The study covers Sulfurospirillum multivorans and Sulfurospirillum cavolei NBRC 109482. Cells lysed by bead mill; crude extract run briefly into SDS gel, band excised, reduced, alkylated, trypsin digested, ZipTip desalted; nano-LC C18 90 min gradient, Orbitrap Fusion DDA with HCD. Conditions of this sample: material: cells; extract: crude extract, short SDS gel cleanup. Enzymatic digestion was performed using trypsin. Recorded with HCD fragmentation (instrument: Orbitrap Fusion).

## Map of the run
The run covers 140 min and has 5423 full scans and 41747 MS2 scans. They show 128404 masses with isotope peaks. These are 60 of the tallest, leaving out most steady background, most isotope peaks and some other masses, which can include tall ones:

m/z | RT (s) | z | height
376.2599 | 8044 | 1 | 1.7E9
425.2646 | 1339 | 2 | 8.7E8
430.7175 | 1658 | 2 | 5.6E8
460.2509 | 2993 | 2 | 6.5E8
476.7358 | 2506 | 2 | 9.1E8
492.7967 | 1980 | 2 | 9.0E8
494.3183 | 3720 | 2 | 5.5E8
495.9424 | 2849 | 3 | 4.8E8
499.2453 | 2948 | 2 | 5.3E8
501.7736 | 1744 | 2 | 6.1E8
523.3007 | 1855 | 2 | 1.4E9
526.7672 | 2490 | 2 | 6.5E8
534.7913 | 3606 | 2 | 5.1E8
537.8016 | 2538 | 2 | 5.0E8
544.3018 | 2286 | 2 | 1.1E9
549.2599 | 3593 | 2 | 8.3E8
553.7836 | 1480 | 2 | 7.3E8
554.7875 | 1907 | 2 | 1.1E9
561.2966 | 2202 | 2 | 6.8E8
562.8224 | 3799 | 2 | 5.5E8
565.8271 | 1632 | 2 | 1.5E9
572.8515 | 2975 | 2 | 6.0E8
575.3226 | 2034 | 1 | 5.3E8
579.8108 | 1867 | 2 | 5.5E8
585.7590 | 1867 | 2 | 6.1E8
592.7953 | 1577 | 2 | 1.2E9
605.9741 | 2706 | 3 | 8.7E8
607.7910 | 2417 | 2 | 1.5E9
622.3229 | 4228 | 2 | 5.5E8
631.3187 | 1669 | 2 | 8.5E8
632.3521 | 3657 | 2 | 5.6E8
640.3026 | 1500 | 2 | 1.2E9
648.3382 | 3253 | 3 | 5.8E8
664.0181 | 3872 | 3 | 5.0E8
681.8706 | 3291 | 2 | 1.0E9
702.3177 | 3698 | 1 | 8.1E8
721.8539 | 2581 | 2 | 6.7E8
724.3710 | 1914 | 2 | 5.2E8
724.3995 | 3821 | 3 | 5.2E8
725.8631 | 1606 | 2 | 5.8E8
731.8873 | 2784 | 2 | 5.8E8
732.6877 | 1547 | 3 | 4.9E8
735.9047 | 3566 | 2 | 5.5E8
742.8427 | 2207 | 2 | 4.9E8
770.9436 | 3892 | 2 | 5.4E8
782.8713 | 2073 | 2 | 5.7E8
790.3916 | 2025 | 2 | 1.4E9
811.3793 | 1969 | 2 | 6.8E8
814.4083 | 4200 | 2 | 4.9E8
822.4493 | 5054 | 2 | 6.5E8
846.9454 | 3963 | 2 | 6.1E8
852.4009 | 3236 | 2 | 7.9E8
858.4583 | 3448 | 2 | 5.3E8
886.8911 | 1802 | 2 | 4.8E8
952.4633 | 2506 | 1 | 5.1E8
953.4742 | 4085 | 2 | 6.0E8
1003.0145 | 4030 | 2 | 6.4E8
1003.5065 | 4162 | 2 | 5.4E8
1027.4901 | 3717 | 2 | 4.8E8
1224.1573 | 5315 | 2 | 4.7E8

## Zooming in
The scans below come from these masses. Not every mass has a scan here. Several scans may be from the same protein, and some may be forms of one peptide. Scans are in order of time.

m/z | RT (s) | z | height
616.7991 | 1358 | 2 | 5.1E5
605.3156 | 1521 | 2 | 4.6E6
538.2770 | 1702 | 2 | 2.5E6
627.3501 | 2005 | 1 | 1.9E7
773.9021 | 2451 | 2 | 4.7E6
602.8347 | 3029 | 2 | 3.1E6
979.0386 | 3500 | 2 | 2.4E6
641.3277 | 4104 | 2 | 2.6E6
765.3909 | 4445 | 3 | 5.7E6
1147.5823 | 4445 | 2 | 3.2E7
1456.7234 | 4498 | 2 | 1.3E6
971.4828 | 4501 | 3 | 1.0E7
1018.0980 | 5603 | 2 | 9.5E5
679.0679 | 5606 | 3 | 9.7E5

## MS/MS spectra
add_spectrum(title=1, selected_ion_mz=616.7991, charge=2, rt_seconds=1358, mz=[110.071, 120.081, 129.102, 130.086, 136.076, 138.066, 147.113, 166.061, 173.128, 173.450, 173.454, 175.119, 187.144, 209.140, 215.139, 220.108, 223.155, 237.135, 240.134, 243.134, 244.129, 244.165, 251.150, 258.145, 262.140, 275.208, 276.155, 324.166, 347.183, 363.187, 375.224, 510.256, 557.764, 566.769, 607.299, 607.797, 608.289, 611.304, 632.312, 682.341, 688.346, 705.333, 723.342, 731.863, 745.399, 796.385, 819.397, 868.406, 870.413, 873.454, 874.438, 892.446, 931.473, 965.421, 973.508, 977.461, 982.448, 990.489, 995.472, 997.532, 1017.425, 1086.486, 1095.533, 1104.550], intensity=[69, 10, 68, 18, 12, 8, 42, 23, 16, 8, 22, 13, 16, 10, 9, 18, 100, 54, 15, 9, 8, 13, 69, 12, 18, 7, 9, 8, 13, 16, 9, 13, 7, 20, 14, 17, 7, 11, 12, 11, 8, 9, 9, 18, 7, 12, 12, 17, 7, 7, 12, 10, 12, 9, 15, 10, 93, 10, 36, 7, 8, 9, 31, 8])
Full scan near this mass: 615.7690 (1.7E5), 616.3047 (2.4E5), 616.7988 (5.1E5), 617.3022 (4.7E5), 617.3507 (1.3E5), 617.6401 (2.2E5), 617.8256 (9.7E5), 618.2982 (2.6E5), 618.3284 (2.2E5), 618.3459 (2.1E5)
Assignment: HINGEATFTDK (secure, 99%)
Marked peaks: 110.071 Imm-H, 120.081 Imm-F, 129.102 y1-H2O, 130.086 y1-NH3, 147.113 y1, 223.155 a2, 244.129 y2-H2O, 251.150 b2, 262.140 y2, 347.183 b3-H2O, 363.187 y3, 510.256 y4, 607.797 parent-H2O(2+), 608.289 parent-NH3(2+), 611.304 y5, 682.341 y6, 705.333 b7-H2O, 723.342 b7, 868.406 y8, 870.413 b8, 965.421 y9-NH3, 982.448 y9, 1086.486 b10, 1095.533 y10

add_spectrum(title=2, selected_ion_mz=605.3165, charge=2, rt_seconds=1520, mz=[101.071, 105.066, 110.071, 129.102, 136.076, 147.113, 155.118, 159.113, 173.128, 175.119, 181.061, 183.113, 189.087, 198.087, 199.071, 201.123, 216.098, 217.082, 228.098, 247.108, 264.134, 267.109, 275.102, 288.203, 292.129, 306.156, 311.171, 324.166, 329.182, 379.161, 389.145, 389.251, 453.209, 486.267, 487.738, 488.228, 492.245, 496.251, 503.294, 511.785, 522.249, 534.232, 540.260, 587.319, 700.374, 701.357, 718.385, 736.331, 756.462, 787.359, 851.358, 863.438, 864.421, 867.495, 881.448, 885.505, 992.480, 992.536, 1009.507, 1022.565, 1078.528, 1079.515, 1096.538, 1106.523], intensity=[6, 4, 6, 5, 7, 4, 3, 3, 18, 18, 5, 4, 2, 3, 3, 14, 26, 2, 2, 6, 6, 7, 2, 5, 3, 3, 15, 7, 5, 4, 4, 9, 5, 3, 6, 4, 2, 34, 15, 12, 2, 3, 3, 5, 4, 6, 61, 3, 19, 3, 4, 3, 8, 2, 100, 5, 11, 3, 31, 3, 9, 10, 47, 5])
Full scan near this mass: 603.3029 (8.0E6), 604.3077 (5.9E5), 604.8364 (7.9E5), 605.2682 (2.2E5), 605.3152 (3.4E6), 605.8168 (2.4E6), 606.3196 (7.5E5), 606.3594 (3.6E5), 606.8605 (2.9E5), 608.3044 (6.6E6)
Assignment: ISQYNTNTIR (secure, 99%)
Marked peaks: 101.071 Imm-Q, 136.076 Imm-Y, 173.128 a2, 175.119 y1, 183.113 b2-H2O, 198.087 SQ-H2O internal, 201.123 b2, 216.098 SQ internal, 264.134 QY-CO internal, 288.203 y2, 292.129 QY internal, 311.171 b3-H2O, 329.182 b3, 379.161 SQY internal, 389.251 y3, 486.267 y4-NH3, 492.245 b4, 496.251 y8-H2O(2+), 503.294 y4, 540.260 y9-NH3(2+), 587.319 y5-NH3, 700.374 y6-H2O, 701.357 y6-NH3, 718.385 y6, 863.438 y7-H2O, 864.421 y7-NH3, 881.448 y7, 992.480 y8-NH3, 1009.507 y8, 1078.528 y9-H2O, 1079.515 y9-NH3, 1096.538 y9

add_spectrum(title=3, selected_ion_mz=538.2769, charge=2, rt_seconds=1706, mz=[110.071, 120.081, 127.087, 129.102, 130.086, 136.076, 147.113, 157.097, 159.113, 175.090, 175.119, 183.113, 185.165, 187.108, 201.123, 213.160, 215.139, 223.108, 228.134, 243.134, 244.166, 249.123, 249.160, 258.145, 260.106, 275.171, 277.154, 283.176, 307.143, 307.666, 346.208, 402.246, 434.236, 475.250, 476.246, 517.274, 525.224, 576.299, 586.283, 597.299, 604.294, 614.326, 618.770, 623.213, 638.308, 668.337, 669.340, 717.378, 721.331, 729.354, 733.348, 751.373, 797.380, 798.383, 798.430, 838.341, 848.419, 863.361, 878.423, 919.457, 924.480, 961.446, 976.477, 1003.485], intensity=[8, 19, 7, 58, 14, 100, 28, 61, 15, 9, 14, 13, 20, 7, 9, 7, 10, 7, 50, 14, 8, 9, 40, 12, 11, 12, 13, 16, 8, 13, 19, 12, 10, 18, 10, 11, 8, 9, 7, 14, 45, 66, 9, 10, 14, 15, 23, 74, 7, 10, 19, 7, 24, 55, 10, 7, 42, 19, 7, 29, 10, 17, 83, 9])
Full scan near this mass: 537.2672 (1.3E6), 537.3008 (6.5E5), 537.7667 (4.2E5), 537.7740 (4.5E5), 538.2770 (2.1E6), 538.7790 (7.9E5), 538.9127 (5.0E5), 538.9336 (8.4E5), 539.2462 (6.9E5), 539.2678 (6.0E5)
Assignment: VGAMLEEAQK (secure, 99%)
Marked peaks: 129.102 a2, 130.086 y1-NH3, 147.113 y1, 157.097 b2, 215.139 LE-CO internal, 228.134 b3, 243.134 LE internal, 258.145 y2-NH3, 260.106 GAM internal, 275.171 y2, 346.208 y3, 475.250 y4, 586.283 y5-H2O, 604.294 y5, 717.378 y6, 848.419 y7, 919.457 y8, 976.477 y9
Another precursor seems to contribute: LYEAYASTR [z=2] - 175.119 y1, 277.154 b2, 434.236 y4, 597.299 y5, 668.337 y6, 797.380 y7

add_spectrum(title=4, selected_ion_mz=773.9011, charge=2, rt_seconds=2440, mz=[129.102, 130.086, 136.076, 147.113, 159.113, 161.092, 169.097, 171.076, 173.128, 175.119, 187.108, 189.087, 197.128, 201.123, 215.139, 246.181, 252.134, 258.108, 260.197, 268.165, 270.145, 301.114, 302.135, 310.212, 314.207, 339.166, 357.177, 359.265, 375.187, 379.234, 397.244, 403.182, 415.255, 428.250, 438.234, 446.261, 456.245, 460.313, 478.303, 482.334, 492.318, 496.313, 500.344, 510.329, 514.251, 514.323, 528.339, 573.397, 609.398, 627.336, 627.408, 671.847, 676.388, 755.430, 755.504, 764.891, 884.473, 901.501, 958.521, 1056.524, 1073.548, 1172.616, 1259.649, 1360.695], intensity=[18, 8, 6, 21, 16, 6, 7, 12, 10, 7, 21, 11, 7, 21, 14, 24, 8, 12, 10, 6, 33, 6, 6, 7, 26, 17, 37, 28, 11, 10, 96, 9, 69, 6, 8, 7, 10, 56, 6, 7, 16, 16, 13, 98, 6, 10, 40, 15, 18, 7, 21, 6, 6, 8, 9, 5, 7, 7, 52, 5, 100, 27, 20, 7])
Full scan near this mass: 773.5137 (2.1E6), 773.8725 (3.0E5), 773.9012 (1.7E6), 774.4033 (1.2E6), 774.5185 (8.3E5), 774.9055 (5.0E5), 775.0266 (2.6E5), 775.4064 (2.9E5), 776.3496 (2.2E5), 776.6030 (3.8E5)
Assignment: not identified

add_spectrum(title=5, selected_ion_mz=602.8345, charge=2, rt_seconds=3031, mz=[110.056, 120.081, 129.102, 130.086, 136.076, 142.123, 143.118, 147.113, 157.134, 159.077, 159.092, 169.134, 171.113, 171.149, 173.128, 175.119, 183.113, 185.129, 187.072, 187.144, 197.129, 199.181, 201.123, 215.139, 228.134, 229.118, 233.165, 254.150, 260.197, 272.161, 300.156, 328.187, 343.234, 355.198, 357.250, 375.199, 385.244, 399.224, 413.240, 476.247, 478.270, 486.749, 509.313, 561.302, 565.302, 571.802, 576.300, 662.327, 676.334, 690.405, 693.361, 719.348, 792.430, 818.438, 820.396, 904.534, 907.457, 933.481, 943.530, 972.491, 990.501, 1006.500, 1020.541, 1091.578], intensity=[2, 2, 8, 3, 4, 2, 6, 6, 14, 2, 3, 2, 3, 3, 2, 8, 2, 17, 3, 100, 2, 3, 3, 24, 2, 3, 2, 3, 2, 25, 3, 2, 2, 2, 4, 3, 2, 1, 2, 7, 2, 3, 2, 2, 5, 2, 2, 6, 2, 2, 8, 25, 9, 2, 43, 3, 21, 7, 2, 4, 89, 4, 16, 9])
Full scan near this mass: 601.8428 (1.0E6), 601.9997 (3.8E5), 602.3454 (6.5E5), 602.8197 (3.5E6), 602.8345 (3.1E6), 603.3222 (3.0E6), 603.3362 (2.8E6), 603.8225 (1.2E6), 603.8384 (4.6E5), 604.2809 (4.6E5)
Assignment: IAIDVQSSMLK (secure, 99%)
Marked peaks: 129.102 y1-H2O, 130.086 y1-NH3, 147.113 y1, 157.134 a2, 185.129 b2, 260.197 y2, 300.156 AID internal, 328.187 IDV internal, 399.224 AIDV internal, 413.240 b4, 478.270 y4, 565.302 y5, 676.334 y6-NH3, 693.361 y6, 792.430 y7, 907.457 y8, 1020.541 y9, 1091.578 y10
Another precursor seems to contribute: TIGLTGWTAER [z=2] - 175.119 y1, 215.139 b2, 272.161 b3, 375.199 y3, 385.244 b4, 476.247 y4, 662.327 y5, 719.348 y6, 820.396 y7, 933.481 y8, 990.501 y9

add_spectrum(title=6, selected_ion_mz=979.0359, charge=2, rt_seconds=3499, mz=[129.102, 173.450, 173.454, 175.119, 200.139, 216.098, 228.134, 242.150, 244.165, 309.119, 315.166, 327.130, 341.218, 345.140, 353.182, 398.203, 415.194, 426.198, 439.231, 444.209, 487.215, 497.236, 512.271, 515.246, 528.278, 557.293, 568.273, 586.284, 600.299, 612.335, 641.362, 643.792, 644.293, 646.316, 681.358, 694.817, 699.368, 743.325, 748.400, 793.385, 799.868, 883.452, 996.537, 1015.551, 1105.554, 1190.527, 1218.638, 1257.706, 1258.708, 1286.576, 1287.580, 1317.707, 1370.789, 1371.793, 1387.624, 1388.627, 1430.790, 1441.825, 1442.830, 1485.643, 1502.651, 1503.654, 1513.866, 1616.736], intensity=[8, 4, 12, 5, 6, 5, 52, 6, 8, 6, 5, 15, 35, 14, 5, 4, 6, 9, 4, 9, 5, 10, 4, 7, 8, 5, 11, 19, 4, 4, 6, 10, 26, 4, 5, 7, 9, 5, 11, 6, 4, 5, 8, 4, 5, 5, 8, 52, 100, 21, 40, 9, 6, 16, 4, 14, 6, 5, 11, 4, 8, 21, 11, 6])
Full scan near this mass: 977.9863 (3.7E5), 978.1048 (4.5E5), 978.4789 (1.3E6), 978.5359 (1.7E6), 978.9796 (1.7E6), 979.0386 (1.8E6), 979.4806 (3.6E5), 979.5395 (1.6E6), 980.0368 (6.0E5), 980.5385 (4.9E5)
Assignment: ESQVAALPATTQLTSTLPK selected as M+1 (probable, 90%)
Marked peaks: 129.102 y1-H2O, 242.150 VAA internal, 244.165 y2, 315.166 SQV internal, 327.130 b3-H2O, 345.140 b3, 426.198 b4-H2O, 444.209 b4, 497.236 b5-H2O, 515.246 b5, 568.273 b6-H2O, 586.284 b6, 612.335 PATTQL internal, 681.358 b7-H2O, 699.368 b7, 1257.706 y12, 1258.708 y12 M+1, 1370.789 y13, 1371.793 y13 M+1, 1441.825 y14, 1442.830 y14 M+1

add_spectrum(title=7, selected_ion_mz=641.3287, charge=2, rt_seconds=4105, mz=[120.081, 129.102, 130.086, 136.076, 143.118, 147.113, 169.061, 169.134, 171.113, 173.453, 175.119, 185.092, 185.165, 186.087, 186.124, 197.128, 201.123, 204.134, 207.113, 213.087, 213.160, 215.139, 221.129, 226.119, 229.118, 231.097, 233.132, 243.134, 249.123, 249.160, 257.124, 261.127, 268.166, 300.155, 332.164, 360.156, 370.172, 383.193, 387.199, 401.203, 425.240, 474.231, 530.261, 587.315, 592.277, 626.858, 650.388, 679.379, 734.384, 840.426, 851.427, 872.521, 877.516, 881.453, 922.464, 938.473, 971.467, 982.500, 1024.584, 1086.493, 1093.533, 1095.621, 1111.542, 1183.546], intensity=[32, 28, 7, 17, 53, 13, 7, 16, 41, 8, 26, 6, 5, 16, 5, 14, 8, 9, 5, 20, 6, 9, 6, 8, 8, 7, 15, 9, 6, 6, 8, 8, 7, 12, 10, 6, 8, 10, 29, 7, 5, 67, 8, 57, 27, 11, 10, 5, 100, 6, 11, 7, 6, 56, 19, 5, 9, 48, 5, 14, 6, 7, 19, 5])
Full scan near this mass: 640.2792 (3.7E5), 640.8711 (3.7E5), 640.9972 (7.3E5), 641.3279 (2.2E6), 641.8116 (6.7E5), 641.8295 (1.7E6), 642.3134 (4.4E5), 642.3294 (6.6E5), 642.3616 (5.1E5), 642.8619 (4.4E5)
Assignment: GLETFFLSPDR (secure, 99%)
Marked peaks: 120.081 Imm-F, 143.118 a2, 171.113 b2, 175.119 y1, 185.092 SP internal, 201.123 LS internal, 213.087 PD internal, 215.139 LE-CO internal, 221.129 TF-CO internal, 231.097 ET internal, 243.134 LE internal, 249.123 TF internal, 300.155 b3, 370.172 y3-NH3, 383.193 b4-H2O, 387.199 y3, 401.203 b4, 474.231 y4, 530.261 b5-H2O, 587.315 y5, 734.384 y6, 881.453 y7, 982.500 y8, 1093.533 y9-H2O, 1111.542 y9

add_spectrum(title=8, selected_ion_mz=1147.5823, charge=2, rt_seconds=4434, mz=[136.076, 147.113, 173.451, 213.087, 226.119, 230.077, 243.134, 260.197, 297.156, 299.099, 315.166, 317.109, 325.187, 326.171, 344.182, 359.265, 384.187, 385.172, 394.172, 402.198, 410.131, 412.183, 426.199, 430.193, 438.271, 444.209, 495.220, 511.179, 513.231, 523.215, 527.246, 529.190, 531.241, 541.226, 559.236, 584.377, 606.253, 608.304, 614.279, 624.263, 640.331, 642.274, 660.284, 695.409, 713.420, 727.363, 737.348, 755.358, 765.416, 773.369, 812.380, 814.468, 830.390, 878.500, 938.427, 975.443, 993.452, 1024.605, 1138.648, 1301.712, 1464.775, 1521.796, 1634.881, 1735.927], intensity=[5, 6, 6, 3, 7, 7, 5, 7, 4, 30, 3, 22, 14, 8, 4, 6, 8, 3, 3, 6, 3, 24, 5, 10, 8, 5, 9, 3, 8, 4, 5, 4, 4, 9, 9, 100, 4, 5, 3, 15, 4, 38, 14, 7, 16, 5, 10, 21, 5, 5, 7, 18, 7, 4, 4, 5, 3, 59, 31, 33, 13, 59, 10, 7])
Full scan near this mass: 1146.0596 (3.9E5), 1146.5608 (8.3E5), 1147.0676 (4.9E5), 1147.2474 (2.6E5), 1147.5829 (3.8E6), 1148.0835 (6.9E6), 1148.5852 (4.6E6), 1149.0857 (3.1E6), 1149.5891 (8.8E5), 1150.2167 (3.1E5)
Assignment: DGGSIETIGYYNPLTEPQVIK (secure, 99%)
Marked peaks: 136.076 Imm-Y, 147.113 y1, 226.119 PQ internal, 230.077 b3, 243.134 IE internal, 260.197 y2, 299.099 b4-H2O, 315.166 GGSI internal, 317.109 b4, 325.187 NPL internal, 326.171 IET-H2O internal, 344.182 IET internal, 359.265 y3, 402.198 a5, 412.183 b5-H2O, 430.193 b5, 438.271 PQVI internal, 531.241 a6, 541.226 b6-H2O, 559.236 b6, 584.377 y5, 642.274 b7-H2O, 660.284 b7, 695.409 y6-H2O, 713.420 y6, 755.358 b8-H2O, 773.369 b8, 812.380 b9-H2O, 814.468 y7, 830.390 b9, 975.443 b10-H2O, 993.452 b10, 1024.605 y9, 1138.648 y10, 1301.712 y11, 1464.775 y12, 1521.796 y13, 1634.881 y14, 1735.927 y15

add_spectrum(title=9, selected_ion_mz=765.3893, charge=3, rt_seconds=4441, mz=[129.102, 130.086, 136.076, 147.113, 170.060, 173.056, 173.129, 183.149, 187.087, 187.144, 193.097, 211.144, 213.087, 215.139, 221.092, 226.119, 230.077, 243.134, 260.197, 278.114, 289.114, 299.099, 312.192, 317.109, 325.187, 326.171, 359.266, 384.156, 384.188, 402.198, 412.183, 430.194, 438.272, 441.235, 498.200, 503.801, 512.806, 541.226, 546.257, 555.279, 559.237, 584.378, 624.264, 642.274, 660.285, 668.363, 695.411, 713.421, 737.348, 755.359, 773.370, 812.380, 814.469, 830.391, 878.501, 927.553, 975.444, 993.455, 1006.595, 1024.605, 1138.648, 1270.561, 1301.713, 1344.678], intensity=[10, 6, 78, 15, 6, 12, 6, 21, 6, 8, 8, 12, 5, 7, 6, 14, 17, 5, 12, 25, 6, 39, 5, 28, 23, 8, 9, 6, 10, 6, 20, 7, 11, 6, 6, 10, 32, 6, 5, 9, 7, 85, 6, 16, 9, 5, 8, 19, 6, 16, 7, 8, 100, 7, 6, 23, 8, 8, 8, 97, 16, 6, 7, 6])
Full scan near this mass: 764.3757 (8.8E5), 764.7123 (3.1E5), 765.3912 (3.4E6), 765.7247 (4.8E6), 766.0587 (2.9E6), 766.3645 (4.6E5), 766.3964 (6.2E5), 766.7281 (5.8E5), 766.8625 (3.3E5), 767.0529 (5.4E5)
Same neutral mass as scan 8, at another charge and at about the same time. The peaks in common include scan 8's y2, y3, y5, y6, y7, y9, y10 and y11.
Assignment: DGGSIETIGYYNPLTEPQVIK (secure, 99%)
Marked peaks: 129.102 y1-H2O, 130.086 y1-NH3, 136.076 Imm-Y, 147.113 y1, 173.056 b2, 183.149 PL-CO internal, 187.144 TI-CO internal, 193.097 GY-CO internal, 211.144 PL internal, 215.139 TI internal, 221.092 GY internal, 226.119 PQ internal, 230.077 b3, 243.134 IE internal, 260.197 y2, 278.114 YN internal, 289.114 a4, 299.099 b4-H2O, 312.192 PLT internal, 317.109 b4, 325.187 NPL internal, 359.266 y3, 384.156 GYY internal, 402.198 a5, 412.183 b5-H2O, 430.194 b5, 438.272 PQVI internal, 441.235 PLTE internal, 498.200 GYYN internal, 503.801 y9-H2O(2+), 512.806 y9(2+), 541.226 b6-H2O, 559.237 b6, 584.378 y5, 642.274 b7-H2O, 660.285 b7, 695.411 y6-H2O, 713.421 y6, 755.359 b8-H2O, 773.370 b8, 812.380 b9-H2O, 814.469 y7, 830.391 b9, 927.553 y8, 975.444 b10-H2O, 993.455 b10, 1006.595 y9-H2O, 1024.605 y9, 1138.648 y10, 1270.561 b12, 1301.713 y11

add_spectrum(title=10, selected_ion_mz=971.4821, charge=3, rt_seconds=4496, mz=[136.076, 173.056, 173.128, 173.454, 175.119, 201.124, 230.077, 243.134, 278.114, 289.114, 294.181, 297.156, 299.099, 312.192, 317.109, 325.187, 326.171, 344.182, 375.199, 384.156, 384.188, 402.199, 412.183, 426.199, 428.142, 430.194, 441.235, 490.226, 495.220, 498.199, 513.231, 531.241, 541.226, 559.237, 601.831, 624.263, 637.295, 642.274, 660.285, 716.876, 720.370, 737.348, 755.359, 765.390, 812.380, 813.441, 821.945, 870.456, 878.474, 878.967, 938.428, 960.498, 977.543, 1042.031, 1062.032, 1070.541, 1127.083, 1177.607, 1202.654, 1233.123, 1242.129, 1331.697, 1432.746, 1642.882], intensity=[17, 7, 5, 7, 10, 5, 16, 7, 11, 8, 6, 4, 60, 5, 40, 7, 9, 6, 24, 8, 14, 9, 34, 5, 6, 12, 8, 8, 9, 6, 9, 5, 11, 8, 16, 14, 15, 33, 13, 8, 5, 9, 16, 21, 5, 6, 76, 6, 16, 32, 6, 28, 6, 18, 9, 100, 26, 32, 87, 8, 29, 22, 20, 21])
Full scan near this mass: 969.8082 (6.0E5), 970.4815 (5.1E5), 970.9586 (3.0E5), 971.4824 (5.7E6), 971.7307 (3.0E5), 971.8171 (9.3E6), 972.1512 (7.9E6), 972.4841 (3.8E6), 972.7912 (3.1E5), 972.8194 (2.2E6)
Relative to scan 8, the neutral mass is about 618.27 Da heavier. Shared peaks include scan 8's b3, b4, b5, b6 and b7. Shifted by that mass: scan 8's y1 to 765.390 (y6 here), y2 to 878.474 (y7 here), y3 to 977.543 (y8 here), y5 to 1202.654 (y10 here), y6 to 1331.697 (y11 here).
Assignment: DGGSIETIGYYNPLTEPQVIKFDAER (secure, 99%)
Marked peaks: 136.076 Imm-Y, 173.056 b2, 173.128 SI-CO internal, 175.119 y1, 201.124 SI internal, 230.077 b3, 243.134 IE internal, 278.114 YN internal, 289.114 a4, 294.181 PLT-H2O internal, 299.099 b4-H2O, 312.192 PLT internal, 317.109 b4, 325.187 NPL internal, 326.171 IET-H2O internal, 344.182 IET internal, 375.199 y3, 384.156 GYY internal, 402.199 a5, 412.183 b5-H2O, 430.194 b5, 441.235 PLTE internal, 490.226 y4, 498.199 GYYN internal, 531.241 a6, 541.226 b6-H2O, 559.237 b6, 601.831 y10(2+), 637.295 y5, 642.274 b7-H2O, 660.285 b7, 716.876 y12(2+), 755.359 b8-H2O, 765.390 y6, 812.380 b9-H2O, 821.945 y14(2+), 870.456 y15-NH3(2+), 878.474 y7, 878.967 y15(2+), 960.498 y16(2+), 977.543 y8, 1042.031 y17(2+), 1062.032 y18-NH3(2+), 1070.541 y18(2+), 1127.083 y19(2+), 1177.607 y20(2+), 1202.654 y10, 1233.123 y21-H2O(2+), 1242.129 y21(2+), 1331.697 y11, 1432.746 y12, 1642.882 y14

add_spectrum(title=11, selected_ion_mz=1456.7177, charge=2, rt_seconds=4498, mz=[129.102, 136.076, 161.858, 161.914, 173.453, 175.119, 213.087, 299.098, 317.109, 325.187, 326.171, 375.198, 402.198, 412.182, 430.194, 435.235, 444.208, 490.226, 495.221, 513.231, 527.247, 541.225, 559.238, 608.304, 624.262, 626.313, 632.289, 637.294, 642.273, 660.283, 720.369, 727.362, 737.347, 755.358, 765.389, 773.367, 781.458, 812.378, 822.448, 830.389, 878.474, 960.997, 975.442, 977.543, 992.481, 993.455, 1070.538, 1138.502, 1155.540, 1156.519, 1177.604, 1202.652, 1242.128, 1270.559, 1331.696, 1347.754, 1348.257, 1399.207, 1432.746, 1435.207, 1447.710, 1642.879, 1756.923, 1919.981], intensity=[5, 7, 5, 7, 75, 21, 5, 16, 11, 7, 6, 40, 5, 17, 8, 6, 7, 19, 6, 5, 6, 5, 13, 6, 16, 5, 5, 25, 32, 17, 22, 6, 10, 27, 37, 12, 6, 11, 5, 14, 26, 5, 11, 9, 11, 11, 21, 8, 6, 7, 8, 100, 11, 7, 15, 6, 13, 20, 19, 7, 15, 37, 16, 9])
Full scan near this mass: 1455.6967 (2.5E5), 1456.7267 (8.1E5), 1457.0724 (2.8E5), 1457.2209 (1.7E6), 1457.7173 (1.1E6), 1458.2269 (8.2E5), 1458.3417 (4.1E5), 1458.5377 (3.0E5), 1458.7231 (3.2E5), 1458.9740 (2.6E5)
The same neutral mass as scan 10, at another charge and at about the same time. Shared peaks include that scan's y8, y10, y11, y12, y14, y18(2+), y20(2+) and y21(2+).
Assignment: DGGSIETIGYYNPLTEPQVIKFDAER (secure, 99%)
Marked peaks: 136.076 Imm-Y, 175.119 y1, 299.098 b4-H2O, 317.109 b4, 325.187 NPL internal, 375.198 y3, 402.198 a5, 412.182 b5-H2O, 430.194 b5, 490.226 y4, 541.225 b6-H2O, 559.238 b6, 632.289 a7, 637.294 y5, 642.273 b7-H2O, 660.283 b7, 755.358 b8-H2O, 765.389 y6, 773.367 b8, 812.378 b9-H2O, 830.389 b9, 878.474 y7, 975.442 b10-H2O, 977.543 y8, 993.455 b10, 1070.538 y18(2+), 1138.502 b11-H2O, 1156.519 b11, 1177.604 y20(2+), 1202.652 y10, 1242.128 y21(2+), 1270.559 b12, 1331.696 y11, 1399.207 y25(2+), 1432.746 y12, 1447.710 parent-H2O(2+), 1642.879 y14, 1756.923 y15, 1919.981 y16

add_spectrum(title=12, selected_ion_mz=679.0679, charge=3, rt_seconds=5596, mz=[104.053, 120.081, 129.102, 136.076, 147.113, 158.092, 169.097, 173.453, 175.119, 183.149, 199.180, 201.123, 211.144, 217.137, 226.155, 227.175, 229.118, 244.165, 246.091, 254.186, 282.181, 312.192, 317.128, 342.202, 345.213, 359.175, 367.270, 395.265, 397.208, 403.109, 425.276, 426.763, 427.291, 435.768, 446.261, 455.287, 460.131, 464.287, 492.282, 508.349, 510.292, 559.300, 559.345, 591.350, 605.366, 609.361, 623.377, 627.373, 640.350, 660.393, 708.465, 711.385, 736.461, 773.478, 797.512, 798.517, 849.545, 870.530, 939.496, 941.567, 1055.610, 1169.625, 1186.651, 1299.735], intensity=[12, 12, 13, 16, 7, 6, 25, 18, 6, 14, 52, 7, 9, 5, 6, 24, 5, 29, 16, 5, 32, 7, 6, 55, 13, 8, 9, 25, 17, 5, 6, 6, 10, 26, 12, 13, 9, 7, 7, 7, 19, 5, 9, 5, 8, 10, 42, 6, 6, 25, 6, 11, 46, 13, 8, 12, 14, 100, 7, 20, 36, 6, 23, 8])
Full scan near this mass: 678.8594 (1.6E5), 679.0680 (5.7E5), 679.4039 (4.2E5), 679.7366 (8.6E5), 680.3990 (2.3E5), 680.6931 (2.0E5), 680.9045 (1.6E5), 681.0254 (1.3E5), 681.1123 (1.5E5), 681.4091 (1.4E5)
Assignment: IIDLPAIIMNAPLTITTPK (secure, 99%)
Marked peaks: 104.053 Imm-M, 129.102 y1-H2O, 147.113 y1, 169.097 PA internal, 183.149 LP-CO internal, 199.180 a2, 201.123 ID-CO internal, 211.144 LP internal, 226.155 y2-H2O, 227.175 b2, 229.118 ID internal, 244.165 y2, 246.091 MN internal, 282.181 LPA internal, 312.192 PLT internal, 317.128 MNA internal, 342.202 b3, 345.213 y3, 359.175 IMN internal, 395.265 LPAI internal, 397.208 DLPA internal, 425.276 PLTI internal, 426.763 y8-H2O(2+), 427.291 a4, 435.768 y8(2+), 446.261 y4, 455.287 b4, 559.345 y5, 605.366 b6-H2O, 623.377 b6, 627.373 PLTITT internal, 640.350 PAIIMN internal, 660.393 y6, 708.465 a7, 736.461 b7, 773.478 y7, 849.545 b8, 870.530 y8, 941.567 y9, 1055.610 y10, 1169.625 y11-NH3, 1186.651 y11, 1299.735 y12

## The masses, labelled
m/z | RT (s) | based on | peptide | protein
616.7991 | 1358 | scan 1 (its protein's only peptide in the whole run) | HINGEATFTDK | Uncharacterized protein (A0AA86ALV3) (rests on one peptide)
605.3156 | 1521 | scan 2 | ISQYNTNTIR | N-acetylmuramoyl-L-alanine amidase (A0AA86ALS8)
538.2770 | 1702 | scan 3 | VGAMLEEAQK | Nucleoid-associated protein SMUL_2672 (A0AA86DZ24)
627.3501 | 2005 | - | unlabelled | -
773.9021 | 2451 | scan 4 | unlabelled | -
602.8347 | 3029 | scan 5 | IAIDVQSSMLK | N-acetylmuramoyl-L-alanine amidase (A0AA86ALS8)
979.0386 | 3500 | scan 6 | ESQVAALPATTQLTSTLPK selected as M+1 | N-acetylmuramoyl-L-alanine amidase (A0AA86ALS8)
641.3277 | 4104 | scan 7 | GLETFFLSPDR | N-acetylmuramoyl-L-alanine amidase (A0AA86ALS8)
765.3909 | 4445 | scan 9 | DGGSIETIGYYNPLTEPQVIK | rpsP
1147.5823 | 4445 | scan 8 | DGGSIETIGYYNPLTEPQVIK | rpsP
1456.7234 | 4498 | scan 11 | DGGSIETIGYYNPLTEPQVIKFDAER | rpsP
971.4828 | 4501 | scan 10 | DGGSIETIGYYNPLTEPQVIKFDAER | rpsP
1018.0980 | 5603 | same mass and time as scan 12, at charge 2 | IIDLPAIIMNAPLTITTPK | N-acetylmuramoyl-L-alanine amidase (A0AA86ALS8)
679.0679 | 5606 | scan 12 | IIDLPAIIMNAPLTITTPK | N-acetylmuramoyl-L-alanine amidase (A0AA86ALS8)

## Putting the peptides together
- Scans 2, 5, 6, 7 and 12: 5 peptides of N-acetylmuramoyl-L-alanine amidase (SMUL_0855, A0AA86ALS8). These scans cover residues 140-158, 203-221, 228-237, 416-426 and 468-478 of its 548 residues.
- Scans 8, 9, 10 and 11: 2 peptides of Small ribosomal subunit protein bS16 (rpsP, A0AA86AQ07). These scans cover residues 32-57 of its 78 residues.